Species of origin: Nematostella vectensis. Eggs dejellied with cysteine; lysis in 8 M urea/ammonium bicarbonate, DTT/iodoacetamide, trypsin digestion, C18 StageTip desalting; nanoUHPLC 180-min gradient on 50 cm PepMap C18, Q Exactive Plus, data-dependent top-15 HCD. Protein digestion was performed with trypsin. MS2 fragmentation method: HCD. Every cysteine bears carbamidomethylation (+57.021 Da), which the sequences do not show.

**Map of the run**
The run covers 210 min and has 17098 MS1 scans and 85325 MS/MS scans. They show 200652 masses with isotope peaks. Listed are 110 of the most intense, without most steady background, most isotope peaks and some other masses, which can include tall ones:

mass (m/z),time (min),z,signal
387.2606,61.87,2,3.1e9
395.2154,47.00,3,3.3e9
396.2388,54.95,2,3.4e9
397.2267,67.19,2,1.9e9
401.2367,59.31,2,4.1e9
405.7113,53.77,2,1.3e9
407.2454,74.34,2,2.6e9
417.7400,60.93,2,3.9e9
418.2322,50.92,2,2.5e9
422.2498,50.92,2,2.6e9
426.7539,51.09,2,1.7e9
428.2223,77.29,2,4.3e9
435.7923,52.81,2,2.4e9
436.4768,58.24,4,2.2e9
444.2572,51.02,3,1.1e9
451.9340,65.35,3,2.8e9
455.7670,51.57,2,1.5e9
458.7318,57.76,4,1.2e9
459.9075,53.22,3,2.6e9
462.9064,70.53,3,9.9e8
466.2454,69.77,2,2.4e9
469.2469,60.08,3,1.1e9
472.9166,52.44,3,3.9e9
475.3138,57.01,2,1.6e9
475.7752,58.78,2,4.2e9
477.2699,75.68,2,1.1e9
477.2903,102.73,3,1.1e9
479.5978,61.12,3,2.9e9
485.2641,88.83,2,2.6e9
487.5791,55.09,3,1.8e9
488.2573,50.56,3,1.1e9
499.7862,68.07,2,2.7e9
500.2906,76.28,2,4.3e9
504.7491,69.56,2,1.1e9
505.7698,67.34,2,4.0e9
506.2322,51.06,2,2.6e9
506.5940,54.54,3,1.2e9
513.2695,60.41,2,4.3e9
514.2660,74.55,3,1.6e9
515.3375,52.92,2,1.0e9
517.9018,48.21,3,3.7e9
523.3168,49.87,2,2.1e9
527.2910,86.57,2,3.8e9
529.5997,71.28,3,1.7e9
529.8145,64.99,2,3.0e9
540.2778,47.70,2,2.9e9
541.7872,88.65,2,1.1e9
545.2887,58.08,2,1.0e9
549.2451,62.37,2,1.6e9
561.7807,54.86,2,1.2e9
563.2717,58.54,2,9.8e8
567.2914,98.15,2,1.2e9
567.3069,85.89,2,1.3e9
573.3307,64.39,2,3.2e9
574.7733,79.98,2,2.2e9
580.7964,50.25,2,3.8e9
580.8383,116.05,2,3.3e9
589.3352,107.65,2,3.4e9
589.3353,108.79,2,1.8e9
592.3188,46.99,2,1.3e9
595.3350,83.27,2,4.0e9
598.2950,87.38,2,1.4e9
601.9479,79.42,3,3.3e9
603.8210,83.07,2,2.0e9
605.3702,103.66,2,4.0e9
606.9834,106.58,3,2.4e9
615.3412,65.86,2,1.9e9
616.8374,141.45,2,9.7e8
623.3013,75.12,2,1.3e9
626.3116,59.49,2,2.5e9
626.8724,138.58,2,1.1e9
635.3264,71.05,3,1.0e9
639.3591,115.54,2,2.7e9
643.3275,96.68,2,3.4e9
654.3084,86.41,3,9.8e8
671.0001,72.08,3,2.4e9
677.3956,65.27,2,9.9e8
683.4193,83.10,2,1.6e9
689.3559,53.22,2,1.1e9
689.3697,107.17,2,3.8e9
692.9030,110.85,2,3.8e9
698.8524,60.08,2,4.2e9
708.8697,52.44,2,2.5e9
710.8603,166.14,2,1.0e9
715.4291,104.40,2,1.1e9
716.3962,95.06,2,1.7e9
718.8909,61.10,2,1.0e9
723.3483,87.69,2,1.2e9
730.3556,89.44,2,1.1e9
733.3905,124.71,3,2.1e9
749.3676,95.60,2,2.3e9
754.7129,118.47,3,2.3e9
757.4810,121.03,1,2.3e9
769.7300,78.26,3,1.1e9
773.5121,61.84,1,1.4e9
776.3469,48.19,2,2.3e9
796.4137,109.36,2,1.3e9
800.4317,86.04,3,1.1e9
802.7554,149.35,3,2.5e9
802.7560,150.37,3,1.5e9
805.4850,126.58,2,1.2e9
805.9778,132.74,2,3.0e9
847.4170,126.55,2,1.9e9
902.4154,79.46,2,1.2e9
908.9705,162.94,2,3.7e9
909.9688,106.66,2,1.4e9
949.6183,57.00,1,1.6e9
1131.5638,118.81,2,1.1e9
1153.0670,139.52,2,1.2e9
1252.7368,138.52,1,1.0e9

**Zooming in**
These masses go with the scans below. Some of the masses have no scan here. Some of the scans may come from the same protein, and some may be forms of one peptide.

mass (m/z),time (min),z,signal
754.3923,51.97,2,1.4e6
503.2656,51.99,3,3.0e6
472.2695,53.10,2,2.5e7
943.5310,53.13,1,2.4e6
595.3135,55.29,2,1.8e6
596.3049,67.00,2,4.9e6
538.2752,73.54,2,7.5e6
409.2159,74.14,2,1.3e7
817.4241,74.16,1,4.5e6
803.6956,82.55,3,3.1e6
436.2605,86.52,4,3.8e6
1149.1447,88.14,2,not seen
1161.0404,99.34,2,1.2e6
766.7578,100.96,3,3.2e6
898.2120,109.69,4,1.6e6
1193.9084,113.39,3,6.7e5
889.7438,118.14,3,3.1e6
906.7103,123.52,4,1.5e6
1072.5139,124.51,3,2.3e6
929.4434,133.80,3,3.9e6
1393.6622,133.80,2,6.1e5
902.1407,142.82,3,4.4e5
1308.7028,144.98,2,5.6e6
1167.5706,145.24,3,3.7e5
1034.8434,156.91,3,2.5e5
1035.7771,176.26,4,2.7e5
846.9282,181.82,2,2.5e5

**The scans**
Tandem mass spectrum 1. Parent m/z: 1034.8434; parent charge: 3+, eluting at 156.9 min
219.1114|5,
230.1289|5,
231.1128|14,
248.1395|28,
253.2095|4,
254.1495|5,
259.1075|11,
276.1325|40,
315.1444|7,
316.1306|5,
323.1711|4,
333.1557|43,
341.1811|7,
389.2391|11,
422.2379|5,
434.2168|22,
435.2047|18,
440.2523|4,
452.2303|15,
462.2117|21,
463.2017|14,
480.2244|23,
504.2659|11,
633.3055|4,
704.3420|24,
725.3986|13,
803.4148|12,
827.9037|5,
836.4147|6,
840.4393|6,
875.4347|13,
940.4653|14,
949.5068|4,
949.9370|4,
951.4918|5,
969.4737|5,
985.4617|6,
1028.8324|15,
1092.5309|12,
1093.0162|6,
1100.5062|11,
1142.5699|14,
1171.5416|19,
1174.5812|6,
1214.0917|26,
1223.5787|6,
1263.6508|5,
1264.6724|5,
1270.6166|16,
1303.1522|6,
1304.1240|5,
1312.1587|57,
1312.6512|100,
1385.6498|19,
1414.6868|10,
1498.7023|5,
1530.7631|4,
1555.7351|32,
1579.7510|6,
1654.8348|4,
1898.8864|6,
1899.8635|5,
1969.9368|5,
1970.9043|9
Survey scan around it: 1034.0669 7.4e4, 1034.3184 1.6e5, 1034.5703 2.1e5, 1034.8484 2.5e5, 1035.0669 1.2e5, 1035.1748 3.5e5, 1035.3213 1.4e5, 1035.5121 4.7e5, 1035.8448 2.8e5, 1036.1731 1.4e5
Assignment: QFGFPVGSVTLADEVGLDVACHVAEDLEK
Confidence: firm
From: Enoyl-CoA hydratase (NEMVEDRAFT_v1g195800, A7T5A3)
Peak labels: 248.1395 -> a2, 254.1495 -> int. PVG, 259.1075 -> b2-NH3, 276.1325 -> b2, 315.1444 -> b3-H2O, 316.1306 -> b3-NH3, 333.1557 -> b3, 341.1811 -> int. PVGS, 389.2391 -> y3, 440.2523 -> int. PVGSV, 452.2303 -> a4, 462.2117 -> b4-H2O, 463.2017 -> b4-NH3, 480.2244 -> b4, 504.2659 -> y4, 633.3055 -> y5, 704.3420 -> y6, 803.4148 -> y7, 827.9037 -> y15++, 940.4653 -> y8, 949.9370 -> y17++, 985.4617 -> y18++, 1028.8324 -> precursor-H2O+++, 1092.5309 -> y20++, 1100.5062 -> y9, 1171.5416 -> y10, 1214.0917 -> y23++, 1270.6166 -> y11, 1303.1522 -> y25-H2O++, 1312.1587 -> y25++, 1312.6512 -> y25++ isotope, 1385.6498 -> y12, 1498.7023 -> y13, 1530.7631 -> b15-NH3, 1555.7351 -> y14, 1654.8348 -> y15, 1898.8864 -> y17, 1969.9368 -> y18

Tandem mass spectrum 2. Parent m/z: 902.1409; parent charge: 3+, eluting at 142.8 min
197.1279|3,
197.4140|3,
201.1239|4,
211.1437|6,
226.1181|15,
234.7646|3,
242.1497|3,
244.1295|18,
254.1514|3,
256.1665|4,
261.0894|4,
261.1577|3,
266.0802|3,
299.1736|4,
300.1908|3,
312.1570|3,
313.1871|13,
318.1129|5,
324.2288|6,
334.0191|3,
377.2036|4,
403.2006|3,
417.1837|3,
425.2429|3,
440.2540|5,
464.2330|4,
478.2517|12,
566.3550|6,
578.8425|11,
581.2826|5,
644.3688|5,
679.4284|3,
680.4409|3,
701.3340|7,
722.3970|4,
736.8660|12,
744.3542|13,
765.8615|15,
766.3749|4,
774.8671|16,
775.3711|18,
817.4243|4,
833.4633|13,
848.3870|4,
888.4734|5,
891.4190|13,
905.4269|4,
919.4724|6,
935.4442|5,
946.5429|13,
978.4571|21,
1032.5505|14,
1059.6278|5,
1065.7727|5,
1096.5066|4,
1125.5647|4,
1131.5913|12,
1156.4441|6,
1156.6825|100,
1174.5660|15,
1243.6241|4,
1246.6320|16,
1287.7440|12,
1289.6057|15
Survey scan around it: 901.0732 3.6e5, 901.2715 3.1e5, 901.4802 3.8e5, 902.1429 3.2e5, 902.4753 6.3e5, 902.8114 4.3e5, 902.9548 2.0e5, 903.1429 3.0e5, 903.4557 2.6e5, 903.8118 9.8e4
Assignment: (carb)-VIGMHYFSPVDKMPLLEIITTEK
Confidence: good
From: Enoyl-CoA hydratase (NEMVEDRAFT_v1g195800, A7T5A3)
Peak labels: 197.1279 -> int. PV, 211.1437 -> int. PL, 244.1295 -> int. DK, 256.1665 -> b2, 312.1570 -> int. PVD, 313.1871 -> b3, 324.2288 -> int. PLL, 377.2036 -> y3, 440.2540 -> int. PVDK, 478.2517 -> y4, 566.3550 -> int. PLLEI, 578.8425 -> y10++, 581.2826 -> b5, 644.3688 -> y11++, 744.3542 -> b6, 765.8615 -> b13-H2O++, 774.8671 -> b13++, 775.3711 -> b13++ isotope, 833.4633 -> y7, 891.4190 -> b7, 946.5429 -> y8, 978.4571 -> b8, 1059.6278 -> y9, 1156.6825 -> y10, 1174.5660 -> b10, 1287.7440 -> y11, 1289.6057 -> b11

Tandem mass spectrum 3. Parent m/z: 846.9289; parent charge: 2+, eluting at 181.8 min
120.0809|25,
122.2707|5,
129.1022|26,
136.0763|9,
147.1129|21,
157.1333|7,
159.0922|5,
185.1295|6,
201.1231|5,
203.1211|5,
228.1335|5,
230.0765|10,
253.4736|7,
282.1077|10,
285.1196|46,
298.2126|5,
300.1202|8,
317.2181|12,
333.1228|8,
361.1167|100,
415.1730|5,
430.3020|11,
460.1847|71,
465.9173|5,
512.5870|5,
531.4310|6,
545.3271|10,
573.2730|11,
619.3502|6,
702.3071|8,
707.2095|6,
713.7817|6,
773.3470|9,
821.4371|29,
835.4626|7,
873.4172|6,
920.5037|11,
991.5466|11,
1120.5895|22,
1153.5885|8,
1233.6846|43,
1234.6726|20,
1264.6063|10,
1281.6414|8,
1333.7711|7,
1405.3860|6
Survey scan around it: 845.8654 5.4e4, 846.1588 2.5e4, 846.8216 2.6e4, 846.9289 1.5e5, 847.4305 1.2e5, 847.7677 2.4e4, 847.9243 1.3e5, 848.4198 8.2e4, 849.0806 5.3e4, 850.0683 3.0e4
Assignment: (carb)-ADMVIEAVFEDLGIK
Confidence: good
From: Enoyl-CoA hydratase (NEMVEDRAFT_v1g195800, A7T5A3)
Peak labels: 120.0809 -> Imm-F, 129.1022 -> y1-H2O, 147.1129 -> y1, 230.0765 -> b2, 317.2181 -> y3, 333.1228 -> a3, 361.1167 -> b3, 430.3020 -> y4, 460.1847 -> b4, 545.3271 -> y5, 573.2730 -> b5, 702.3071 -> b6, 773.3470 -> b7, 821.4371 -> y7, 920.5037 -> y8, 991.5466 -> y9, 1120.5895 -> y10, 1233.6846 -> y11

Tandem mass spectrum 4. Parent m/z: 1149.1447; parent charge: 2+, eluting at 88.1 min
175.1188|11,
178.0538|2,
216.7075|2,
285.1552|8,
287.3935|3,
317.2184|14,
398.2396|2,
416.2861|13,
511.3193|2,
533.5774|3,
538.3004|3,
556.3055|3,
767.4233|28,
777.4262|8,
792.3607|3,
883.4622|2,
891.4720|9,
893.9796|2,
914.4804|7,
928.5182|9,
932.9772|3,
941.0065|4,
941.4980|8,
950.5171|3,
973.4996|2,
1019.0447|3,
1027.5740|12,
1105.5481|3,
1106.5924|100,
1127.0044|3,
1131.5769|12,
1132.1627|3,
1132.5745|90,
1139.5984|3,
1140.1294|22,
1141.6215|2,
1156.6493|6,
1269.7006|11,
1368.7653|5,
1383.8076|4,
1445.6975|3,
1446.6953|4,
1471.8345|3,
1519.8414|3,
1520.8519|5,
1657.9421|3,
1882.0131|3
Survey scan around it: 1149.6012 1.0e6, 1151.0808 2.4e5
Assignment: NGLLIEHHLIEVNGQNVVGLK as its M+1 isotope
Confidence: good
From: PDZ domain-containing protein (NEMVEDRAFT_v1g101975, A7S2D9)
Peak labels: 285.1552 -> b3, 317.2184 -> y3, 398.2396 -> b4, 416.2861 -> y4, 511.3193 -> b5, 777.4262 -> b7, 891.4720 -> b16++, 914.4804 -> b8, 928.5182 -> y9, 941.0065 -> b17++, 941.4980 -> y17-NH3++, 1019.0447 -> b19++, 1027.5740 -> b9, 1139.5984 -> y11-NH3, 1140.1294 -> precursor-NH3++, 1156.6493 -> y11, 1269.7006 -> b11, 1368.7653 -> b12, 1519.8414 -> y14, 1520.8519 -> y14 isotope, 1882.0131 -> y17-NH3

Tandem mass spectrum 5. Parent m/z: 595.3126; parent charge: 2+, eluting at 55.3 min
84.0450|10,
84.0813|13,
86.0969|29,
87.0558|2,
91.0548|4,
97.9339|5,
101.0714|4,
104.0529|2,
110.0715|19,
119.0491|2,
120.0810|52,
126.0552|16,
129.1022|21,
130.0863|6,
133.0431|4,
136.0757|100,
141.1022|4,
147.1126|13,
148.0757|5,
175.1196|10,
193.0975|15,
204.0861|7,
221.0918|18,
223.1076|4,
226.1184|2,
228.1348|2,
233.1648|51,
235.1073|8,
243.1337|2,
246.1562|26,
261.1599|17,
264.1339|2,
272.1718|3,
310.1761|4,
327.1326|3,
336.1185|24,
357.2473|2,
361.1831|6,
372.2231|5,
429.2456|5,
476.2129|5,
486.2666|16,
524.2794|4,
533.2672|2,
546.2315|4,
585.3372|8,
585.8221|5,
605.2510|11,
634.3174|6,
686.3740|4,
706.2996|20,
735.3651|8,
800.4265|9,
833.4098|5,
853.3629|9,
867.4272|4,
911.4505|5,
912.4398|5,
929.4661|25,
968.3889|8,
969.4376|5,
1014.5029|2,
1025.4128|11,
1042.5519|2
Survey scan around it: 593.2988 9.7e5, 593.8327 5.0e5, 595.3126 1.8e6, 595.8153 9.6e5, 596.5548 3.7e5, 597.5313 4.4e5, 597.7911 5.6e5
Assignment: FLENTVGGPQK
Confidence: firm
From: Xylulose kinase (NEMVEDRAFT_v1g179731, A7RMC9)
Peak labels: 84.0450 -> Imm-E-H2O, 84.0813 -> Imm-K-NH3, 86.0969 -> Imm-L/I, 87.0558 -> Imm-N, 101.0714 -> Imm-Q, 120.0810 -> Imm-F, 129.1022 -> y1-H2O, 130.0863 -> y1-NH3, 147.1126 -> y1, 233.1648 -> a2, 261.1599 -> b2, 372.2231 -> y3, 429.2456 -> y4, 486.2666 -> y5, 585.3372 -> y6, 800.4265 -> y8, 911.4505 -> y9-H2O, 912.4398 -> y9-NH3, 929.4661 -> y9, 1042.5519 -> y10
Likely also present: YGDFTEDDAR, 2+, precursor 594.74. Ions: 175.1196 -> y1, 221.0918 -> b2, 246.1562 -> y2, 336.1185 -> b3, 361.1831 -> y3, 476.2129 -> y4, 605.2510 -> y5, 706.2996 -> y6, 853.3629 -> y7, 968.3889 -> y8, 1025.4128 -> y9

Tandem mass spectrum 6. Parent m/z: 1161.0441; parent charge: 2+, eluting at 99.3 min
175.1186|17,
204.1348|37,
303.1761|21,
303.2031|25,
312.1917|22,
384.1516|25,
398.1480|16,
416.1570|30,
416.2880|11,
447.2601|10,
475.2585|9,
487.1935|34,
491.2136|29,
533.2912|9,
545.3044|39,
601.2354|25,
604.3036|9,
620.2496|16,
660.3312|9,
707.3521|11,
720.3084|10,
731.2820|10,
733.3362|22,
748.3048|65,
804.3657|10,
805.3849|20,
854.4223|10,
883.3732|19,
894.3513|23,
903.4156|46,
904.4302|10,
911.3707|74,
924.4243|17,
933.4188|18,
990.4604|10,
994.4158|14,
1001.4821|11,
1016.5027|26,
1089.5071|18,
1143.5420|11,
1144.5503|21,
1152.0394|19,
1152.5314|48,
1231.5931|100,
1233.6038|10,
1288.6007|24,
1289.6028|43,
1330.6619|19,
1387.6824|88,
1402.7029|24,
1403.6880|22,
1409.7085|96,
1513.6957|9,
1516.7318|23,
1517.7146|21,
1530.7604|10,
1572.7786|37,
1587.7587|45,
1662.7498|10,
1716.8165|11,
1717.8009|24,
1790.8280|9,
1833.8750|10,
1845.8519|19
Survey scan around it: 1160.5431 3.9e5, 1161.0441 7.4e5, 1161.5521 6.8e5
Assignment: YDHANFYPFSAQANYDIVGK as its M+1 isotope
Confidence: good
From: Histone deacetylase domain-containing protein (NEMVEDRAFT_v1g11424, A7SSG8)
Peak labels: 204.1348 -> y2, 303.2031 -> y3, 398.1480 -> b3-H2O, 416.1570 -> b3, 416.2880 -> y4, 487.1935 -> b4, 601.2354 -> b5, 720.3084 -> a6, 731.2820 -> b6-NH3, 748.3048 -> b6, 883.3732 -> a7, 894.3513 -> b7-NH3, 911.3707 -> b7, 1409.7085 -> y13, 1572.7786 -> y14, 1833.8750 -> y16

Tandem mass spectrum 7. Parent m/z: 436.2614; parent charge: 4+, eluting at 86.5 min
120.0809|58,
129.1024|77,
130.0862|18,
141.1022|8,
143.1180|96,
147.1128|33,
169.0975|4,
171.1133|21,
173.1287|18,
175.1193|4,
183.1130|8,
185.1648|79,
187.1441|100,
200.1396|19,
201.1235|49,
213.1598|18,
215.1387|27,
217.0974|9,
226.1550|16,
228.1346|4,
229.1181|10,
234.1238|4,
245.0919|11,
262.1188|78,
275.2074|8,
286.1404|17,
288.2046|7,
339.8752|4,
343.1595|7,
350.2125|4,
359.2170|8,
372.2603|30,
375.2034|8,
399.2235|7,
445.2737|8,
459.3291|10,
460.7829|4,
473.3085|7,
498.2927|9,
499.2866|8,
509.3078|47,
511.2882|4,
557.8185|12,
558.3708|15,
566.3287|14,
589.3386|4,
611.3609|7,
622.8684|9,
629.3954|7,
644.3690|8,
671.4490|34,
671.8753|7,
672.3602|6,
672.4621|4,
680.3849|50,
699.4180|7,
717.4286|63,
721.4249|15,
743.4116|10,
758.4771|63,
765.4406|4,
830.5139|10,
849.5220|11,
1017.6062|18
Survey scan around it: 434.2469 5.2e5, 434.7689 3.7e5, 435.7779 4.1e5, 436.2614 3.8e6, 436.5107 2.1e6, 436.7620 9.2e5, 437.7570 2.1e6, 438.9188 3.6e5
Assignment: no reliable match

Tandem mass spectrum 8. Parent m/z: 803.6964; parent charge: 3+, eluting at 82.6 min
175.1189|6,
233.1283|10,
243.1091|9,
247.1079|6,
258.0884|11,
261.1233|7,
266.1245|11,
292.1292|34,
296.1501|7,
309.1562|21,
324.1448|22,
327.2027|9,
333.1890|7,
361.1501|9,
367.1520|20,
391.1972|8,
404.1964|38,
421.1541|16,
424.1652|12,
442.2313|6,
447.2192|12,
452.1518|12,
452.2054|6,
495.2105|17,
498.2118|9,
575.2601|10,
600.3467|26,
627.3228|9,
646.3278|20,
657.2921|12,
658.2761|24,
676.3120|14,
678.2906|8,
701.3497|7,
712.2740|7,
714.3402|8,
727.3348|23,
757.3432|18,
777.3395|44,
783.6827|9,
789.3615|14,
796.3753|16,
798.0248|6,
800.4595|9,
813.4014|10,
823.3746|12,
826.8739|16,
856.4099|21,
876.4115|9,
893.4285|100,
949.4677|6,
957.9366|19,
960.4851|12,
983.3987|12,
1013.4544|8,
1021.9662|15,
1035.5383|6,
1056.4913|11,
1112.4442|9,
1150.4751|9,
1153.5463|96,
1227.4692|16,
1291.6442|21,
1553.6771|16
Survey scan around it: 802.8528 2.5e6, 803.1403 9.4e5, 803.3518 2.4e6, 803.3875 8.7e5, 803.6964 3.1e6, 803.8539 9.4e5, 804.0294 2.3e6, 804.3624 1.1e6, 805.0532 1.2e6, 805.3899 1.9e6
Assignment: (carb)-WHQYVVPTKDECFTGNPCK
Confidence: good
From: EGF-like domain-containing protein (NEMVEDRAFT_v1g232062, A7RNR1)
Peak labels: 327.2027 -> int. PTK, 367.1520 -> b2, 391.1972 -> int. QYV, 404.1964 -> y3, 442.2313 -> int. PTKD, 495.2105 -> b3, 575.2601 -> y5, 658.2761 -> b4, 676.3120 -> y6, 678.2906 -> y11++, 727.3348 -> y18+++, 757.3432 -> b5, 777.3395 -> y13++, 798.0248 -> precursor-NH3+++, 823.3746 -> y7, 826.8739 -> y14++, 856.4099 -> b6, 876.4115 -> y15++, 957.9366 -> y16++, 983.3987 -> y8, 1013.4544 -> y17-NH3++, 1021.9662 -> y17++, 1112.4442 -> y9, 1227.4692 -> y10, 1553.6771 -> y13

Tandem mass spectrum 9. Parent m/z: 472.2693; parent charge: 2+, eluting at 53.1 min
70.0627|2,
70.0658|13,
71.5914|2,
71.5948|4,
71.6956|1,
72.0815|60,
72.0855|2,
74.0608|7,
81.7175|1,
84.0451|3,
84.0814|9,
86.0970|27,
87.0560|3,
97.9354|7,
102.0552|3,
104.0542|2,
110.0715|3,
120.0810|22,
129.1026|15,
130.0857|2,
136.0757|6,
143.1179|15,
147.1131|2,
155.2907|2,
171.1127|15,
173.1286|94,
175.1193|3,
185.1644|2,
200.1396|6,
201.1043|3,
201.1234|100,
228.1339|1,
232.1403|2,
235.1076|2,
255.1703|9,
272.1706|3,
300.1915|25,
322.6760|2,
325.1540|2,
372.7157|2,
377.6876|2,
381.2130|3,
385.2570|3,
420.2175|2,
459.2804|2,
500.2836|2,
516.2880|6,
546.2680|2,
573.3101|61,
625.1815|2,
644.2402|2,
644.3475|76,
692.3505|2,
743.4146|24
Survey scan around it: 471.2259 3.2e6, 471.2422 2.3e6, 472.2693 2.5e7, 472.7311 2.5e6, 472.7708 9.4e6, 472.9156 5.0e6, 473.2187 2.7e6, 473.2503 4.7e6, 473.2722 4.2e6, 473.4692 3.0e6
Assignment: SLVAGGNLGR
Confidence: firm
From: Enoyl-CoA hydratase (NEMVEDRAFT_v1g195800, A7T5A3)
Peak labels: 72.0815 -> Imm-V, 86.0970 -> Imm-L/I, 87.0560 -> Imm-N, 143.1179 -> int. VA-CO, 171.1127 -> int. VA, 173.1286 -> a2, 175.1193 -> y1, 200.1396 -> int. NL-CO, 201.1234 -> b2, 228.1339 -> int. NL, 232.1403 -> y2, 300.1915 -> b3, 322.6760 -> y7++, 516.2880 -> y5, 573.3101 -> y6, 644.3475 -> y7, 743.4146 -> y8

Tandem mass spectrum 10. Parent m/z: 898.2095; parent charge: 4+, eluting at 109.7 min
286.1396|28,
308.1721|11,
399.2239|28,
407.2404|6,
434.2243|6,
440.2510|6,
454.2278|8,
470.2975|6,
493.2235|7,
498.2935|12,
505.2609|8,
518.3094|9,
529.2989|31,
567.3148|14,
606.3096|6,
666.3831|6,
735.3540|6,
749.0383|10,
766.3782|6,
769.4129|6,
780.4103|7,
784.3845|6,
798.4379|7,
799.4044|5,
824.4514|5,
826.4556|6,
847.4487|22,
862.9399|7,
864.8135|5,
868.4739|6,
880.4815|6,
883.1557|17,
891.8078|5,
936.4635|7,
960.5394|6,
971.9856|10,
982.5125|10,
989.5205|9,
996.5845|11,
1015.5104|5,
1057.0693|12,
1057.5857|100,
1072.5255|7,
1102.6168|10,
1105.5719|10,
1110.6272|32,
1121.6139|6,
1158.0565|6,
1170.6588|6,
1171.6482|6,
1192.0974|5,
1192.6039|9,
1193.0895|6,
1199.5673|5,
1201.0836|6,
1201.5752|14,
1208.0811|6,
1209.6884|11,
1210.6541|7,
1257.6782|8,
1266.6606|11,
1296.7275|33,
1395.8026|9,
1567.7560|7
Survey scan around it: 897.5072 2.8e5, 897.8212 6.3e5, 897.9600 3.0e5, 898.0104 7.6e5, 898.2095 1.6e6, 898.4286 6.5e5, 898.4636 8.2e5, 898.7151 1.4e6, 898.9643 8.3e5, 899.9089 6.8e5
Assignment: VIKEVEQYIPEHCVFASNTSSLPITQIAEASK as its M+1 isotope
Confidence: good
Other possibilities: VIKEVEQYIPEHCVFASN(deam)TSSLPITQIAEASK (speculative)
The extra dalton could be deamidation or an isotope peak.
From: Enoyl-CoA hydratase (NEMVEDRAFT_v1g195800, A7T5A3)
Peak labels for the first candidate: 434.2243 -> y4, 440.2510 -> int. PITQ, 470.2975 -> b4, 505.2609 -> y5, 529.2989 -> y10++, 749.0383 -> b19+++, 780.4103 -> y15++, 826.4556 -> b7, 847.4487 -> y8, 862.9399 -> b14++, 936.4635 -> b15++, 960.5394 -> y9, 971.9856 -> b16++, 982.5125 -> y19++, 989.5205 -> b8, 1015.5104 -> b17++, 1057.5857 -> y10, 1072.5255 -> b18++, 1102.6168 -> b9, 1158.0565 -> b20-NH3++, 1170.6588 -> y11, 1201.0836 -> b21-H2O++, 1201.5752 -> b21-NH3++

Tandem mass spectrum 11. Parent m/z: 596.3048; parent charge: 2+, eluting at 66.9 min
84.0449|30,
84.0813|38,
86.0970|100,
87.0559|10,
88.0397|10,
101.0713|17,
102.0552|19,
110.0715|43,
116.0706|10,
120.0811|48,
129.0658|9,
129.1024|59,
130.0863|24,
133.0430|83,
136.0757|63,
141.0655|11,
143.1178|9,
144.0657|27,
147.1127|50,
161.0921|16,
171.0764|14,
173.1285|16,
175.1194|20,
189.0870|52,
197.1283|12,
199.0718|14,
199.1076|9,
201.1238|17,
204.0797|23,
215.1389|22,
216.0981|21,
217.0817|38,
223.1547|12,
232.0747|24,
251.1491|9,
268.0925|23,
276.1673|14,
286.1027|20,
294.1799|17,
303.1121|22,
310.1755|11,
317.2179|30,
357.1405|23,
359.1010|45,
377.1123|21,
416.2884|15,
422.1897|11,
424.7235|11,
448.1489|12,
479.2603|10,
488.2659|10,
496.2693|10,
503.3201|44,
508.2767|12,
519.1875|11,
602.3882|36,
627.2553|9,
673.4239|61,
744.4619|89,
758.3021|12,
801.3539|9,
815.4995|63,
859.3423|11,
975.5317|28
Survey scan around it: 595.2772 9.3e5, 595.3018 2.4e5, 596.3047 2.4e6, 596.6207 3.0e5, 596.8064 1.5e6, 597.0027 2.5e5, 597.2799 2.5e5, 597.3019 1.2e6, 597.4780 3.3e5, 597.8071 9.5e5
Assignment: DTCAAAVSVGLK
Confidence: firm
From: Enoyl-CoA hydratase (NEMVEDRAFT_v1g195800, A7T5A3)
Peak labels: 84.0813 -> Imm-K-NH3, 86.0970 -> Imm-L/I, 88.0397 -> a1, 129.1024 -> y1-H2O, 130.0863 -> y1-NH3, 133.0430 -> Imm-C(cam), 147.1127 -> y1, 189.0870 -> a2, 199.0718 -> b2-H2O, 204.0797 -> int. CA-CO, 217.0817 -> b2, 232.0747 -> int. CA, 303.1121 -> int. CAA, 317.2179 -> y3, 359.1010 -> b3-H2O, 377.1123 -> b3, 416.2884 -> y4, 448.1489 -> b4, 479.2603 -> y10-H2O++, 488.2659 -> y10++, 503.3201 -> y5, 519.1875 -> b5, 602.3882 -> y6, 673.4239 -> y7, 744.4619 -> y8, 815.4995 -> y9, 975.5317 -> y10

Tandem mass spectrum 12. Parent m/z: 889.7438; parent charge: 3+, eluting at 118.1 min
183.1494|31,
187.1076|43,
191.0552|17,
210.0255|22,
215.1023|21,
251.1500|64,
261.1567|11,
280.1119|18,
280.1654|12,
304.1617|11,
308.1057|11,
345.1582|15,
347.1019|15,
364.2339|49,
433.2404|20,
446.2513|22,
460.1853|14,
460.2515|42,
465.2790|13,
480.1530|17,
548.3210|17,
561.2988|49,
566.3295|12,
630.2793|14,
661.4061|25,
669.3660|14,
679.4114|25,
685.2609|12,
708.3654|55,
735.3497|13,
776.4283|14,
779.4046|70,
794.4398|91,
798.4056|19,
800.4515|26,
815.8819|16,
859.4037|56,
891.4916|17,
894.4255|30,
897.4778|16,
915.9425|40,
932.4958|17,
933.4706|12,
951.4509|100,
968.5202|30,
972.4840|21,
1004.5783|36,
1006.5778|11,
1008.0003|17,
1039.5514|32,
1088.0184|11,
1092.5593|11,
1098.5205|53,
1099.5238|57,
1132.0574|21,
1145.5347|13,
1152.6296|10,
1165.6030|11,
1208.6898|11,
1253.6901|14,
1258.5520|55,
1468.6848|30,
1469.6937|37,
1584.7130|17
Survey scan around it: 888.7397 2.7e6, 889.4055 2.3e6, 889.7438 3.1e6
Assignment: DVYDCALLSCGCTLAAVEHVATNK
Confidence: firm
From: Histone deacetylase domain-containing protein (NEMVEDRAFT_v1g11424, A7SSG8)
Peak labels: 187.1076 -> a2, 215.1023 -> b2, 261.1567 -> y2, 345.1582 -> int. CAL, 347.1019 -> int. DCA, 433.2404 -> y4, 460.1853 -> int. DCAL, 669.3660 -> y6, 798.4056 -> y7, 815.8819 -> y15++, 859.4037 -> y16++, 897.4778 -> y8, 915.9425 -> y17++, 968.5202 -> y9, 972.4840 -> y18++, 1008.0003 -> y19++, 1039.5514 -> y10, 1088.0184 -> y20++, 1145.5347 -> y21++, 1152.6296 -> y11, 1253.6901 -> y12

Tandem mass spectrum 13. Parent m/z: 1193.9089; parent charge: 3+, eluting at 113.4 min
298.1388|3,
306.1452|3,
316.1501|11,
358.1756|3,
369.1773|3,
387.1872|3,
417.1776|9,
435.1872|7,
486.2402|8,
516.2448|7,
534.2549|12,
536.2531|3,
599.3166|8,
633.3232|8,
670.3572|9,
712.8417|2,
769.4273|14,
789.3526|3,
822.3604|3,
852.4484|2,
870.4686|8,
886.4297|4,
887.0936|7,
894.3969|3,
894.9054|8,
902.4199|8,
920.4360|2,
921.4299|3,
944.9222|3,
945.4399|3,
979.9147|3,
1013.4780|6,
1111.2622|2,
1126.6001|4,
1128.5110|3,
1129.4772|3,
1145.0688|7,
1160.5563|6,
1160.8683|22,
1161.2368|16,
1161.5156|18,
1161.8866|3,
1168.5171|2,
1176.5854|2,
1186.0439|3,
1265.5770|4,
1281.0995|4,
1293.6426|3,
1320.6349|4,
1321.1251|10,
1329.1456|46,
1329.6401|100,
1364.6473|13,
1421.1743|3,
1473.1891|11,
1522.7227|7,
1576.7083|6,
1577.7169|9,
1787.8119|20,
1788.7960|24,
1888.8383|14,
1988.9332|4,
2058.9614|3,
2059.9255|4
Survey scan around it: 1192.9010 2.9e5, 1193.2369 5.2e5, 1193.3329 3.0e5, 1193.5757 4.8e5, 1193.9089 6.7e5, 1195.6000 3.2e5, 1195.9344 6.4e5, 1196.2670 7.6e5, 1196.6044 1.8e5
Assignment: AFSEVVSEAPPYQ(deam)LAVTPNPDVHDVYNTMTER as its M+2 isotope
Confidence: fair
Other possibilities: AFSEVVSEAPPYQLAVTPNPDVHDVYNTMTER as its M+3 isotope (speculative); AFSEVVSEAPPYQLAVTPN(deam)PDVHDVYNTMTER as its M+2 isotope (speculative)
The extra dalton could be deamidation or an isotope peak.
From: Xylulose kinase (NEMVEDRAFT_v1g179731, A7RMC9)
Peak labels for the first candidate: 298.1388 -> int. EAP, 306.1452 -> b3, 316.1501 -> int. SEV, 358.1756 -> int. PPY, 387.1872 -> int. VSEA, 417.1776 -> b4-H2O, 435.1872 -> b4, 516.2448 -> b5-H2O, 534.2549 -> b5, 536.2531 -> y4, 633.3232 -> b6, 894.3969 -> y15++, 894.9054 -> y15++ isotope, 902.4199 -> b9-H2O, 920.4360 -> b9, 944.9222 -> y16++, 1013.4780 -> y8, 1128.5110 -> y9, 1265.5770 -> y10, 1281.0995 -> y22++, 1320.6349 -> y23-H2O++, 1321.1251 -> y23-NH3++, 1329.6401 -> y23++, 1364.6473 -> y11, 1421.1743 -> y25-NH3++, 1473.1891 -> y26++, 1522.7227 -> y27++, 1576.7083 -> y13, 1577.7169 -> y13 isotope, 1787.8119 -> y15, 1888.8383 -> y16, 2058.9614 -> y18

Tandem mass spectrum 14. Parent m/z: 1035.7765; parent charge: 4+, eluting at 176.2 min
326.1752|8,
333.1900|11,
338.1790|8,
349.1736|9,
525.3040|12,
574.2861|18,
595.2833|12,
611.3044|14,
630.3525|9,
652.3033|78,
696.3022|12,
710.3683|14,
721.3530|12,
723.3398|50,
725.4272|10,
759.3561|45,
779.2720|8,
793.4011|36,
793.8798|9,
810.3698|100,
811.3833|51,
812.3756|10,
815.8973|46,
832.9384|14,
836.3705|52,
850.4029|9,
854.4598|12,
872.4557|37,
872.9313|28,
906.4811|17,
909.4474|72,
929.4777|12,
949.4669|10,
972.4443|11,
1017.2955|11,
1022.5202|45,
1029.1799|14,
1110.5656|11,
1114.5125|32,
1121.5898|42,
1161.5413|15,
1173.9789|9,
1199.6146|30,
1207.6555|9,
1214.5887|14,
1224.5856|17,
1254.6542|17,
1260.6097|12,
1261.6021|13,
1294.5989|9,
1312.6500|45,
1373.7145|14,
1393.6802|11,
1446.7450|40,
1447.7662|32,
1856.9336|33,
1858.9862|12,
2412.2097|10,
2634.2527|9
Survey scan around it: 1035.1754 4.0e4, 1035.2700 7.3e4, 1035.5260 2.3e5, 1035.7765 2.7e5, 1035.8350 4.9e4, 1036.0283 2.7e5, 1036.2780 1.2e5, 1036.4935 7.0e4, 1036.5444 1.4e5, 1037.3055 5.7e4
Assignment: SHIGDADYIAAFQQILLPIAYEFDPDIVLVSAGFDSAR as its M+2 isotope
Confidence: good
From: Histone deacetylase domain-containing protein (NEMVEDRAFT_v1g11424, A7SSG8)
Peak labels: 333.1900 -> y3, 338.1790 -> b3, 574.2861 -> int. PIAYE, 595.2833 -> y5, 652.3033 -> y6, 696.3022 -> b7, 721.3530 -> int. PIAYEF, 723.3398 -> y7, 759.3561 -> b14++, 810.3698 -> y8, 815.8973 -> b15++, 872.4557 -> b16++, 909.4474 -> y9, 972.4443 -> b9, 1022.5202 -> y10, 1114.5125 -> b11, 1121.5898 -> y11, 1254.6542 -> y23++, 1261.6021 -> b12, 1446.7450 -> y14, 1856.9336 -> b17, 2412.2097 -> b22-H2O

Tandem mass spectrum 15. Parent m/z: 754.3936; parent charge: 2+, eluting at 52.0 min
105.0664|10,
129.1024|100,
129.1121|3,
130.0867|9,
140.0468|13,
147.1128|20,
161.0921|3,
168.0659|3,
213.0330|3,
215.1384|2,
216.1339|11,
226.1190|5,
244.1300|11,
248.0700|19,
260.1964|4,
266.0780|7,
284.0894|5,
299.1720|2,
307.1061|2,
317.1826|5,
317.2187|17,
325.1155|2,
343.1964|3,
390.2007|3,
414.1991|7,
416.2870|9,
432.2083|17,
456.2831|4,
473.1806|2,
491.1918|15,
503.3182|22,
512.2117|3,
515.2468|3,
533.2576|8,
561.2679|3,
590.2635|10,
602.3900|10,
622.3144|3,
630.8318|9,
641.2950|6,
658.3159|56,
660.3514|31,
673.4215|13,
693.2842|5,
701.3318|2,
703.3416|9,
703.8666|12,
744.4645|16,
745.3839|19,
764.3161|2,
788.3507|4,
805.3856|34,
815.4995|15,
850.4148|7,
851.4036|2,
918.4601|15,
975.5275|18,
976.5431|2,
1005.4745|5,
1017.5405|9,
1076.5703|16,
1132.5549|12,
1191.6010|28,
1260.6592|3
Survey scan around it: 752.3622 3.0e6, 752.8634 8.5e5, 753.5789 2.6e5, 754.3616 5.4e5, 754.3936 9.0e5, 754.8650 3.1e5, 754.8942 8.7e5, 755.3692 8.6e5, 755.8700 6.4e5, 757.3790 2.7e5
Against scan 11, this peptide measures about 316.18 Da heavier. Recurring here: scan 11's y3, y4, y5, y6, y7, y8, y9 and y10. Moved by the same mass: that scan's b2 to 533.2576 (b5 here), b3 to 693.2842 (b6 here), b4 to 764.3161 (b7 here).
Assignment: TSKDTCAAAVSVGLK
Confidence: firm
From: Enoyl-CoA hydratase (NEMVEDRAFT_v1g195800, A7T5A3)
Peak labels: 129.1024 -> y1-H2O, 130.0867 -> y1-NH3, 147.1128 -> y1, 161.0921 -> a2, 216.1339 -> int. SK, 244.1300 -> int. KD, 260.1964 -> y2, 299.1720 -> b3-H2O, 317.1826 -> b3, 317.2187 -> y3, 343.1964 -> int. VSVG, 414.1991 -> b4-H2O, 416.2870 -> y4, 432.2083 -> b4, 503.3182 -> y5, 515.2468 -> b5-H2O, 533.2576 -> b5, 602.3900 -> y6, 660.3514 -> y13++, 673.4215 -> y7, 693.2842 -> b6, 703.8666 -> y14++, 744.4645 -> y8, 745.3839 -> precursor-H2O++, 764.3161 -> b7, 815.4995 -> y9, 975.5275 -> y10, 1005.4745 -> b10, 1076.5703 -> y11, 1191.6010 -> y12

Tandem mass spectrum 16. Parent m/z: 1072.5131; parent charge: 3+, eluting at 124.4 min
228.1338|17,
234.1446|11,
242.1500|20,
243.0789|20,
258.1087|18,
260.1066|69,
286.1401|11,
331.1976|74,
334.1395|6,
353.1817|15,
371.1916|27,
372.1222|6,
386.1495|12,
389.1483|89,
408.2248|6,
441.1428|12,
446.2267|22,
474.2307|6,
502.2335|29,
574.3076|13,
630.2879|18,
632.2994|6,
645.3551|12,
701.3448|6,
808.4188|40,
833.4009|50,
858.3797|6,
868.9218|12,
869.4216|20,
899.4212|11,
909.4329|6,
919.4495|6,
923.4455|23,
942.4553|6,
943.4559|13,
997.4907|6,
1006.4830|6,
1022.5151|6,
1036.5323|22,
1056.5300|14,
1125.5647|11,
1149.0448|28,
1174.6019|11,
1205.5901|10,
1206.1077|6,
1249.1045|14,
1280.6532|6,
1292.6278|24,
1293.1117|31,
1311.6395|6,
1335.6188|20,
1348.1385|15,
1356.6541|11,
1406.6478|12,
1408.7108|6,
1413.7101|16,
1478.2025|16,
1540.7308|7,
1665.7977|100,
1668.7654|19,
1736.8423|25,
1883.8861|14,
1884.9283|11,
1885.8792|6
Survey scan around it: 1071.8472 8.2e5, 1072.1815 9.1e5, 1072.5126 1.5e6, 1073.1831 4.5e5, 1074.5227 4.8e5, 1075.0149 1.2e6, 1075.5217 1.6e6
Assignment: MQELQSSIGEVQFAPCQMLLDYAKDPSK as its M+2 isotope
Confidence: firm
From: Enoyl-CoA hydratase (NEMVEDRAFT_v1g195800, A7T5A3)
Peak labels: 228.1338 -> int. VQ, 234.1446 -> y2, 242.1500 -> int. LQ, 243.0789 -> b2-NH3, 258.1087 -> int. QE, 260.1066 -> b2, 286.1401 -> int. GEV, 331.1976 -> y3, 353.1817 -> int. QEL-H2O, 371.1916 -> int. QEL, 372.1222 -> b3-NH3, 386.1495 -> int. PCQ, 389.1483 -> b3, 446.2267 -> y4, 502.2335 -> b4, 630.2879 -> b5, 645.3551 -> y6, 808.4188 -> y7, 833.4009 -> y14++, 868.9218 -> y15++, 869.4216 -> y15++ isotope, 899.4212 -> b8-H2O, 923.4455 -> y8, 942.4553 -> y16++, 1006.4830 -> y17++, 1036.5323 -> y9, 1149.0448 -> y20++, 1205.5901 -> y21++, 1249.1045 -> y22++, 1280.6532 -> y11, 1292.6278 -> y23++, 1348.1385 -> y24-NH3++, 1356.6541 -> y24++, 1408.7108 -> y12, 1665.7977 -> y14, 1736.8423 -> y15, 1883.8861 -> y16

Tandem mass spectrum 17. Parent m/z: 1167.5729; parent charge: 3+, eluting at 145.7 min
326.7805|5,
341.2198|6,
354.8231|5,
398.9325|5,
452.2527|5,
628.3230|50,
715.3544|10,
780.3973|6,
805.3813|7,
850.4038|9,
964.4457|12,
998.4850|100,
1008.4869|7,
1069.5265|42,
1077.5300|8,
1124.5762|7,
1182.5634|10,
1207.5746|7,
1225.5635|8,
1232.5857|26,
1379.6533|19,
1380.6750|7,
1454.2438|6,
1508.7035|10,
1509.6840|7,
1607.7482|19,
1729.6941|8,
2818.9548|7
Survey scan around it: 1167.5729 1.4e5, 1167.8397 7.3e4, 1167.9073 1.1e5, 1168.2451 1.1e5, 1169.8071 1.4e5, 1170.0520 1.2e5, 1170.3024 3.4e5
Assignment: GPALDDELKENPNVTWIVEFYAPWSPPCVR as its M+1 isotope
Confidence: good
From: Thioredoxin domain-containing protein (NEMVEDRAFT_v1g236721, A7RXF6)
Peak labels: 628.3230 -> y5, 715.3544 -> y6, 998.4850 -> y8, 1069.5265 -> y9, 1182.5634 -> b11, 1207.5746 -> b21-NH3++, 1232.5857 -> y10, 1379.6533 -> y11, 1508.7035 -> y12

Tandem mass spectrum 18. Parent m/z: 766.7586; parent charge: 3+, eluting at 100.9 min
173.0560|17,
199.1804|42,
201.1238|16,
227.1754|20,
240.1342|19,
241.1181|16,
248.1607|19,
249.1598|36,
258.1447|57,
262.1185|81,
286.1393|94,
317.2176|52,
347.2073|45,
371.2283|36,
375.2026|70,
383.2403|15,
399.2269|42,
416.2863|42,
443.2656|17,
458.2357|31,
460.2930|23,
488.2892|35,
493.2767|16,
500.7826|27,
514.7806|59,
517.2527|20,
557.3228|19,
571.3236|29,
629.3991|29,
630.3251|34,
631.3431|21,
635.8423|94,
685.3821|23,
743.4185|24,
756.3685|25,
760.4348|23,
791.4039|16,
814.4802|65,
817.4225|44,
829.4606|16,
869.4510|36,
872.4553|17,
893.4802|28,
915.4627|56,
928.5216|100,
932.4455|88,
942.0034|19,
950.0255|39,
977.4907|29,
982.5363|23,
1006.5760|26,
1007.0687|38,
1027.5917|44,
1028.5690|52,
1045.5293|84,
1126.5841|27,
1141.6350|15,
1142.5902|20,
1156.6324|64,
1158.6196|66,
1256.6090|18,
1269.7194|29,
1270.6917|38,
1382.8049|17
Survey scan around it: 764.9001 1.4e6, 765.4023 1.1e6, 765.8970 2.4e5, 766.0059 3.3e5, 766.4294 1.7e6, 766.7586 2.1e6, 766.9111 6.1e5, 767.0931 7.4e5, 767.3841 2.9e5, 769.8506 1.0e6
Assignment: N(deam)GLLIEHHLIEVNGQNVVGLK as its M+1 isotope
Confidence: good
From: PDZ domain-containing protein (NEMVEDRAFT_v1g101975, A7S2D9)
Peak labels: 173.0560 -> b2, 199.1804 -> int. LL-CO, 227.1754 -> int. LL, 258.1447 -> a3, 286.1393 -> b3, 317.2176 -> y3, 371.2283 -> a4, 399.2269 -> b4, 416.2863 -> y4, 458.2357 -> b8++, 493.2767 -> int. LIEH, 514.7806 -> b9++, 517.2527 -> int. IEHH, 571.3236 -> b10++, 629.3991 -> y6, 635.8423 -> b11++, 685.3821 -> b12++, 760.4348 -> y14++, 814.4802 -> y8, 893.4802 -> y16++, 915.4627 -> b8, 928.5216 -> y9, 950.0255 -> y17++, 1006.5760 -> y18++, 1007.0687 -> y18++ isotope, 1027.5917 -> y10, 1028.5690 -> b9, 1141.6350 -> b10, 1156.6324 -> y11, 1269.7194 -> y12, 1270.6917 -> b11, 1382.8049 -> y13

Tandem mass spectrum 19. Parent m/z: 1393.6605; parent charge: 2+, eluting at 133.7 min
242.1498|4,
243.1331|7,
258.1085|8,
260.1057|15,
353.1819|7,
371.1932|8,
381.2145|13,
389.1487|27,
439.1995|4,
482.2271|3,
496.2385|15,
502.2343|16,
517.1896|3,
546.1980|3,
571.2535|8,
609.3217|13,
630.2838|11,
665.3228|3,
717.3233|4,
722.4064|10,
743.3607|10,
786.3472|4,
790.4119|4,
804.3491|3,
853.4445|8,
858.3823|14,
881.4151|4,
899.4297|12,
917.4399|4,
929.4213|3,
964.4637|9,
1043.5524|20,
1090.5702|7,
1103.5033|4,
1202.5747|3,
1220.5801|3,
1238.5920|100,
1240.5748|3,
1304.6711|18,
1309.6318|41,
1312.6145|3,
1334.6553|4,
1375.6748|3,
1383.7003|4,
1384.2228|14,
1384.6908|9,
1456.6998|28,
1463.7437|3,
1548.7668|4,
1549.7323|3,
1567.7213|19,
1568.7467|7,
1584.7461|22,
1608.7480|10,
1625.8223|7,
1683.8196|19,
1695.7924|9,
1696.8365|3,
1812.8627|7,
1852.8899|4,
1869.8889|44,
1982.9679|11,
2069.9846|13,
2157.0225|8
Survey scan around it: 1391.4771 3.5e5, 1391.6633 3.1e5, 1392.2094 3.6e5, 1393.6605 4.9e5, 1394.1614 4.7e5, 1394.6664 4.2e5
Assignment: MQELQSSIGEVQFAPCQMLLDYAK
Confidence: firm
From: Enoyl-CoA hydratase (NEMVEDRAFT_v1g195800, A7T5A3)
Peak labels: 242.1498 -> int. LQ, 243.1331 -> int. EL, 258.1085 -> int. QE, 260.1057 -> b2, 353.1819 -> int. QEL-H2O, 371.1932 -> int. QEL, 381.2145 -> y3, 389.1487 -> b3, 496.2385 -> y4, 502.2343 -> b4, 517.1896 -> int. PCQM, 609.3217 -> y5, 630.2838 -> b5, 717.3233 -> b6, 722.4064 -> y6, 743.3607 -> int. PCQMLL, 786.3472 -> b7-H2O, 804.3491 -> b7, 853.4445 -> y7, 899.4297 -> b8-H2O, 917.4399 -> b8, 964.4637 -> y8-NH3, 1103.5033 -> b10, 1202.5747 -> b11, 1220.5801 -> y10-H2O, 1238.5920 -> y10, 1309.6318 -> y11, 1312.6145 -> b12-H2O, 1456.6998 -> y12, 1567.7213 -> y13-NH3, 1584.7461 -> y13, 1683.8196 -> y14, 1812.8627 -> y15, 1852.8899 -> y16-NH3, 1869.8889 -> y16, 1982.9679 -> y17, 2069.9846 -> y18, 2157.0225 -> y19

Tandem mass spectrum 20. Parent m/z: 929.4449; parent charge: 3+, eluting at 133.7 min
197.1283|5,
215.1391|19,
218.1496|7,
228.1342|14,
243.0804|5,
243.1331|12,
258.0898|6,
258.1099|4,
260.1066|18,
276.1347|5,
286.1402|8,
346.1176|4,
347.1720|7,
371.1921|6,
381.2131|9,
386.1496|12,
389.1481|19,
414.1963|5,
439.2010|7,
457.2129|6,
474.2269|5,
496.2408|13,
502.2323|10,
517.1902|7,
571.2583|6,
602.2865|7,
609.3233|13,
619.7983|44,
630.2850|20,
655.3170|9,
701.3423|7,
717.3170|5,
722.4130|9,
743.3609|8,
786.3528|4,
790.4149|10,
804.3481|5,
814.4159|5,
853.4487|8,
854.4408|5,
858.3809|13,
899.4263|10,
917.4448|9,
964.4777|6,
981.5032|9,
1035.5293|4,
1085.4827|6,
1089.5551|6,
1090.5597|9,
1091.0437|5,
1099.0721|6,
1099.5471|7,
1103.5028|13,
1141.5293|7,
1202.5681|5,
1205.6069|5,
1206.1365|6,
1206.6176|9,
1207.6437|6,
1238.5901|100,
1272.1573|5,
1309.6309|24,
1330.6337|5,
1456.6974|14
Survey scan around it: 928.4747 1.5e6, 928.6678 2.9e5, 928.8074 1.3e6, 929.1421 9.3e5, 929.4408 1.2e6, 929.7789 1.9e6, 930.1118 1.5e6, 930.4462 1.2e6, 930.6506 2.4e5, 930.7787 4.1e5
The same neutral mass as scan 19, at another charge and at about the same time. Recurring here: that scan's y3, y4, y5, y6, y7, y10, y11 and y12.
Assignment: MQELQSSIGEVQFAPCQMLLDYAK
Confidence: firm
From: Enoyl-CoA hydratase (NEMVEDRAFT_v1g195800, A7T5A3)
Peak labels: 215.1391 -> int. EL-CO, 218.1496 -> y2, 228.1342 -> int. VQ, 243.0804 -> b2-NH3, 243.1331 -> int. EL, 258.0898 -> int. PC, 258.1099 -> int. QE, 260.1066 -> b2, 276.1347 -> int. QF, 286.1402 -> int. GEV, 347.1720 -> int. QFA, 371.1921 -> int. QEL, 381.2131 -> y3, 386.1496 -> int. PCQ, 389.1481 -> b3, 414.1963 -> int. GEVQ, 496.2408 -> y4, 502.2323 -> b4, 517.1902 -> int. PCQM, 609.3233 -> y5, 619.7983 -> y10++, 630.2850 -> b5, 655.3170 -> y11++, 717.3170 -> b6, 722.4130 -> y6, 743.3609 -> int. PCQMLL, 786.3528 -> b7-H2O, 804.3481 -> b7, 853.4487 -> y7, 899.4263 -> b8-H2O, 917.4448 -> b8, 964.4777 -> y8-NH3, 981.5032 -> y8, 1085.4827 -> b10-H2O, 1103.5028 -> b10, 1141.5293 -> y9, 1202.5681 -> b11, 1238.5901 -> y10, 1309.6309 -> y11, 1330.6337 -> b12, 1456.6974 -> y12

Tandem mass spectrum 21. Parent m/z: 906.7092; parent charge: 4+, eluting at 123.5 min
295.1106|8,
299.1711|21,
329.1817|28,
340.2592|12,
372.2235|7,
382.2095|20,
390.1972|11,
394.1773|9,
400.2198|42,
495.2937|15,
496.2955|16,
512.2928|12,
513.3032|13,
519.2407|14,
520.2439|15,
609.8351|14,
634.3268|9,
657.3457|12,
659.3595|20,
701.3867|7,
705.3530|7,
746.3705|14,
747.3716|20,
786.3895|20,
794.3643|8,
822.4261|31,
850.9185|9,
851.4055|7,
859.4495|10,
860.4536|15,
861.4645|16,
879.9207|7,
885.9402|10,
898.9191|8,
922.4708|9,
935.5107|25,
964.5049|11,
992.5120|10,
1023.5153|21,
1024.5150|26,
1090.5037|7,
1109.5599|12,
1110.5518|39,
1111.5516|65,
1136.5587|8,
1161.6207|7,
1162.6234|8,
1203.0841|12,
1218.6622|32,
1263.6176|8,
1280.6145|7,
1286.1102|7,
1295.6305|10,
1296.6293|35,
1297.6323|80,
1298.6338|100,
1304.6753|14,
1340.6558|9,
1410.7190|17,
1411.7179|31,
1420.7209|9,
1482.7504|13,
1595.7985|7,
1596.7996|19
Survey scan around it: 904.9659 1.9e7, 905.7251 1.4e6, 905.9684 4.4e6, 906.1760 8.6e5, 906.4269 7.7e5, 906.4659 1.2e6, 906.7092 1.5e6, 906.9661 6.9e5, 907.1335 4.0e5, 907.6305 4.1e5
Assignment: ILIVDWDIHHGNGTQNLFESDPSVLYFSLHR as its M+1 isotope
Confidence: fair
Other possibilities: ILIVDWDIHHGN(deam)GTQNLFESDPSVLYFSLHR (speculative)
The extra dalton could be deamidation or an isotope peak.
From: Histone deacetylase domain-containing protein (NEMVEDRAFT_v1g11424, A7SSG8)
Peak labels for the first candidate: 340.2592 -> b3, 512.2928 -> y4, 609.8351 -> y10++, 659.3595 -> y5, 822.4261 -> y6, 935.5107 -> y7, 1136.5587 -> b20-H2O++, 1203.0841 -> b21++, 1218.6622 -> y10, 1286.1102 -> b23-H2O++, 1420.7209 -> y12

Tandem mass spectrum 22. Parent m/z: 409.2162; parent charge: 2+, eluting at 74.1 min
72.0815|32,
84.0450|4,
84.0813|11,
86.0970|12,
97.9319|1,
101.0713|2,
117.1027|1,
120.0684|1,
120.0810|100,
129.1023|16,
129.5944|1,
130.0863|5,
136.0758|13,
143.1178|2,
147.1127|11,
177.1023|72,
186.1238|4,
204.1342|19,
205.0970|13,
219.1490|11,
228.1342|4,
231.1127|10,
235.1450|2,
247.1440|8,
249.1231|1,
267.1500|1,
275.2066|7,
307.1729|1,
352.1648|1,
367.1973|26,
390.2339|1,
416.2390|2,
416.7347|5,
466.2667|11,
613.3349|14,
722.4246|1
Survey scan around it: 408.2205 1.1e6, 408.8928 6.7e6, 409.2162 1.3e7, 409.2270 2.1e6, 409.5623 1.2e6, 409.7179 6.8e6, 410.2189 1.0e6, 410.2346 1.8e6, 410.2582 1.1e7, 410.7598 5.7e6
Assignment: GFFVYGK
Confidence: firm
From: Enoyl-CoA hydratase (NEMVEDRAFT_v1g195800, A7T5A3)
Peak labels: 72.0815 -> Imm-V, 84.0813 -> Imm-K-NH3, 120.0810 -> Imm-F, 129.1023 -> y1-H2O, 130.0863 -> y1-NH3, 136.0758 -> Imm-Y, 147.1127 -> y1, 177.1023 -> a2, 186.1238 -> y2-H2O, 204.1342 -> y2, 205.0970 -> b2, 219.1490 -> int. FV-CO, 247.1440 -> int. FV, 307.1729 -> y5++, 352.1648 -> b3, 367.1973 -> y3, 466.2667 -> y4, 613.3349 -> y5

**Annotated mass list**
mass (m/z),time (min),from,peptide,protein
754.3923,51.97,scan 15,TSKDTCAAAVSVGLK,Enoyl-CoA hydratase (A7T5A3)
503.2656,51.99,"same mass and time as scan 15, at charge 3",TSKDTCAAAVSVGLK,Enoyl-CoA hydratase (A7T5A3)
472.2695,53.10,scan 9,SLVAGGNLGR,Enoyl-CoA hydratase (A7T5A3)
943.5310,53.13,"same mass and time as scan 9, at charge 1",SLVAGGNLGR,Enoyl-CoA hydratase (A7T5A3)
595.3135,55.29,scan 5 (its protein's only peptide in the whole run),FLENTVGGPQK,Xylulose kinase (A7RMC9) (rests on one peptide)
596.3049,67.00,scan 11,DTCAAAVSVGLK,Enoyl-CoA hydratase (A7T5A3)
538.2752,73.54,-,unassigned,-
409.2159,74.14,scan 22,GFFVYGK,Enoyl-CoA hydratase (A7T5A3)
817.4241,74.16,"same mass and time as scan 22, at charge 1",GFFVYGK,Enoyl-CoA hydratase (A7T5A3)
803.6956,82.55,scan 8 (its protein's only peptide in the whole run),(carb)-WHQYVVPTKDECFTGNPCK,EGF-like domain-containing protein (A7RNR1) (rests on one peptide)
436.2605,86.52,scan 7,unassigned,-
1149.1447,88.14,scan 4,NGLLIEHHLIEVNGQNVVGLK as its M+1 isotope,PDZ domain-containing protein (A7S2D9)
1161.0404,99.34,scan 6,YDHANFYPFSAQANYDIVGK as its M+1 isotope,Histone deacetylase domain-containing protein (A7SSG8)
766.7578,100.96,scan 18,N(deam)GLLIEHHLIEVNGQNVVGLK as its M+1 isotope,PDZ domain-containing protein (A7S2D9)
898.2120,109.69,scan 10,VIKEVEQYIPEHCVFASNTSSLPITQIAEASK as its M+1 isotope,Enoyl-CoA hydratase (A7T5A3)
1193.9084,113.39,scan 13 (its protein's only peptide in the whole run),AFSEVVSEAPPYQ(deam)LAVTPNPDVHDVYNTMTER as its M+2 isotope (uncertain),Xylulose kinase (A7RMC9) (rests on one peptide)
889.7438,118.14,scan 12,DVYDCALLSCGCTLAAVEHVATNK,Histone deacetylase domain-containing protein (A7SSG8)
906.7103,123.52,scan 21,ILIVDWDIHHGNGTQNLFESDPSVLYFSLHR as its M+1 isotope (uncertain),Histone deacetylase domain-containing protein (A7SSG8)
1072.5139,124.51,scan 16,MQELQSSIGEVQFAPCQMLLDYAKDPSK as its M+2 isotope,Enoyl-CoA hydratase (A7T5A3)
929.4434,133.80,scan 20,MQELQSSIGEVQFAPCQMLLDYAK,Enoyl-CoA hydratase (A7T5A3)
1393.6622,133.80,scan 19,MQELQSSIGEVQFAPCQMLLDYAK,Enoyl-CoA hydratase (A7T5A3)
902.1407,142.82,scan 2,(carb)-VIGMHYFSPVDKMPLLEIITTEK,Enoyl-CoA hydratase (A7T5A3)
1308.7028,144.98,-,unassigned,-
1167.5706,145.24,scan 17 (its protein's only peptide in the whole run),GPALDDELKENPNVTWIVEFYAPWSPPCVR as its M+1 isotope,Thioredoxin domain-containing protein (A7RXF6) (rests on one peptide)
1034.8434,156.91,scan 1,QFGFPVGSVTLADEVGLDVACHVAEDLEK,Enoyl-CoA hydratase (A7T5A3)
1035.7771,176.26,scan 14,SHIGDADYIAAFQQILLPIAYEFDPDIVLVSAGFDSAR as its M+2 isotope,Histone deacetylase domain-containing protein (A7SSG8)
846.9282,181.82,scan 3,(carb)-ADMVIEAVFEDLGIK,Enoyl-CoA hydratase (A7T5A3)

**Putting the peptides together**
- Scans 1, 2, 3, 9, 10, 11, 15, 16, 19, 20 and 22: 10 peptides of Enoyl-CoA hydratase (NEMVEDRAFT_v1g195800, A7T5A3). These scans cover residues 85-99, 102-133, 138-175, 221-249, 265-274, 279-285 and 374-401 of its 406 residues.
- Scans 5 and 13: 2 peptides of Xylulose kinase (NEMVEDRAFT_v1g179731, A7RMC9). These scans cover residues 144-154 and 483-514 of its 524 residues.
- Scans 6, 12, 14 and 21: 4 peptides of Histone deacetylase domain-containing protein (NEMVEDRAFT_v1g11424, A7SSG8). These scans cover residues 103-126, 177-227 and 242-279 of its 369 residues.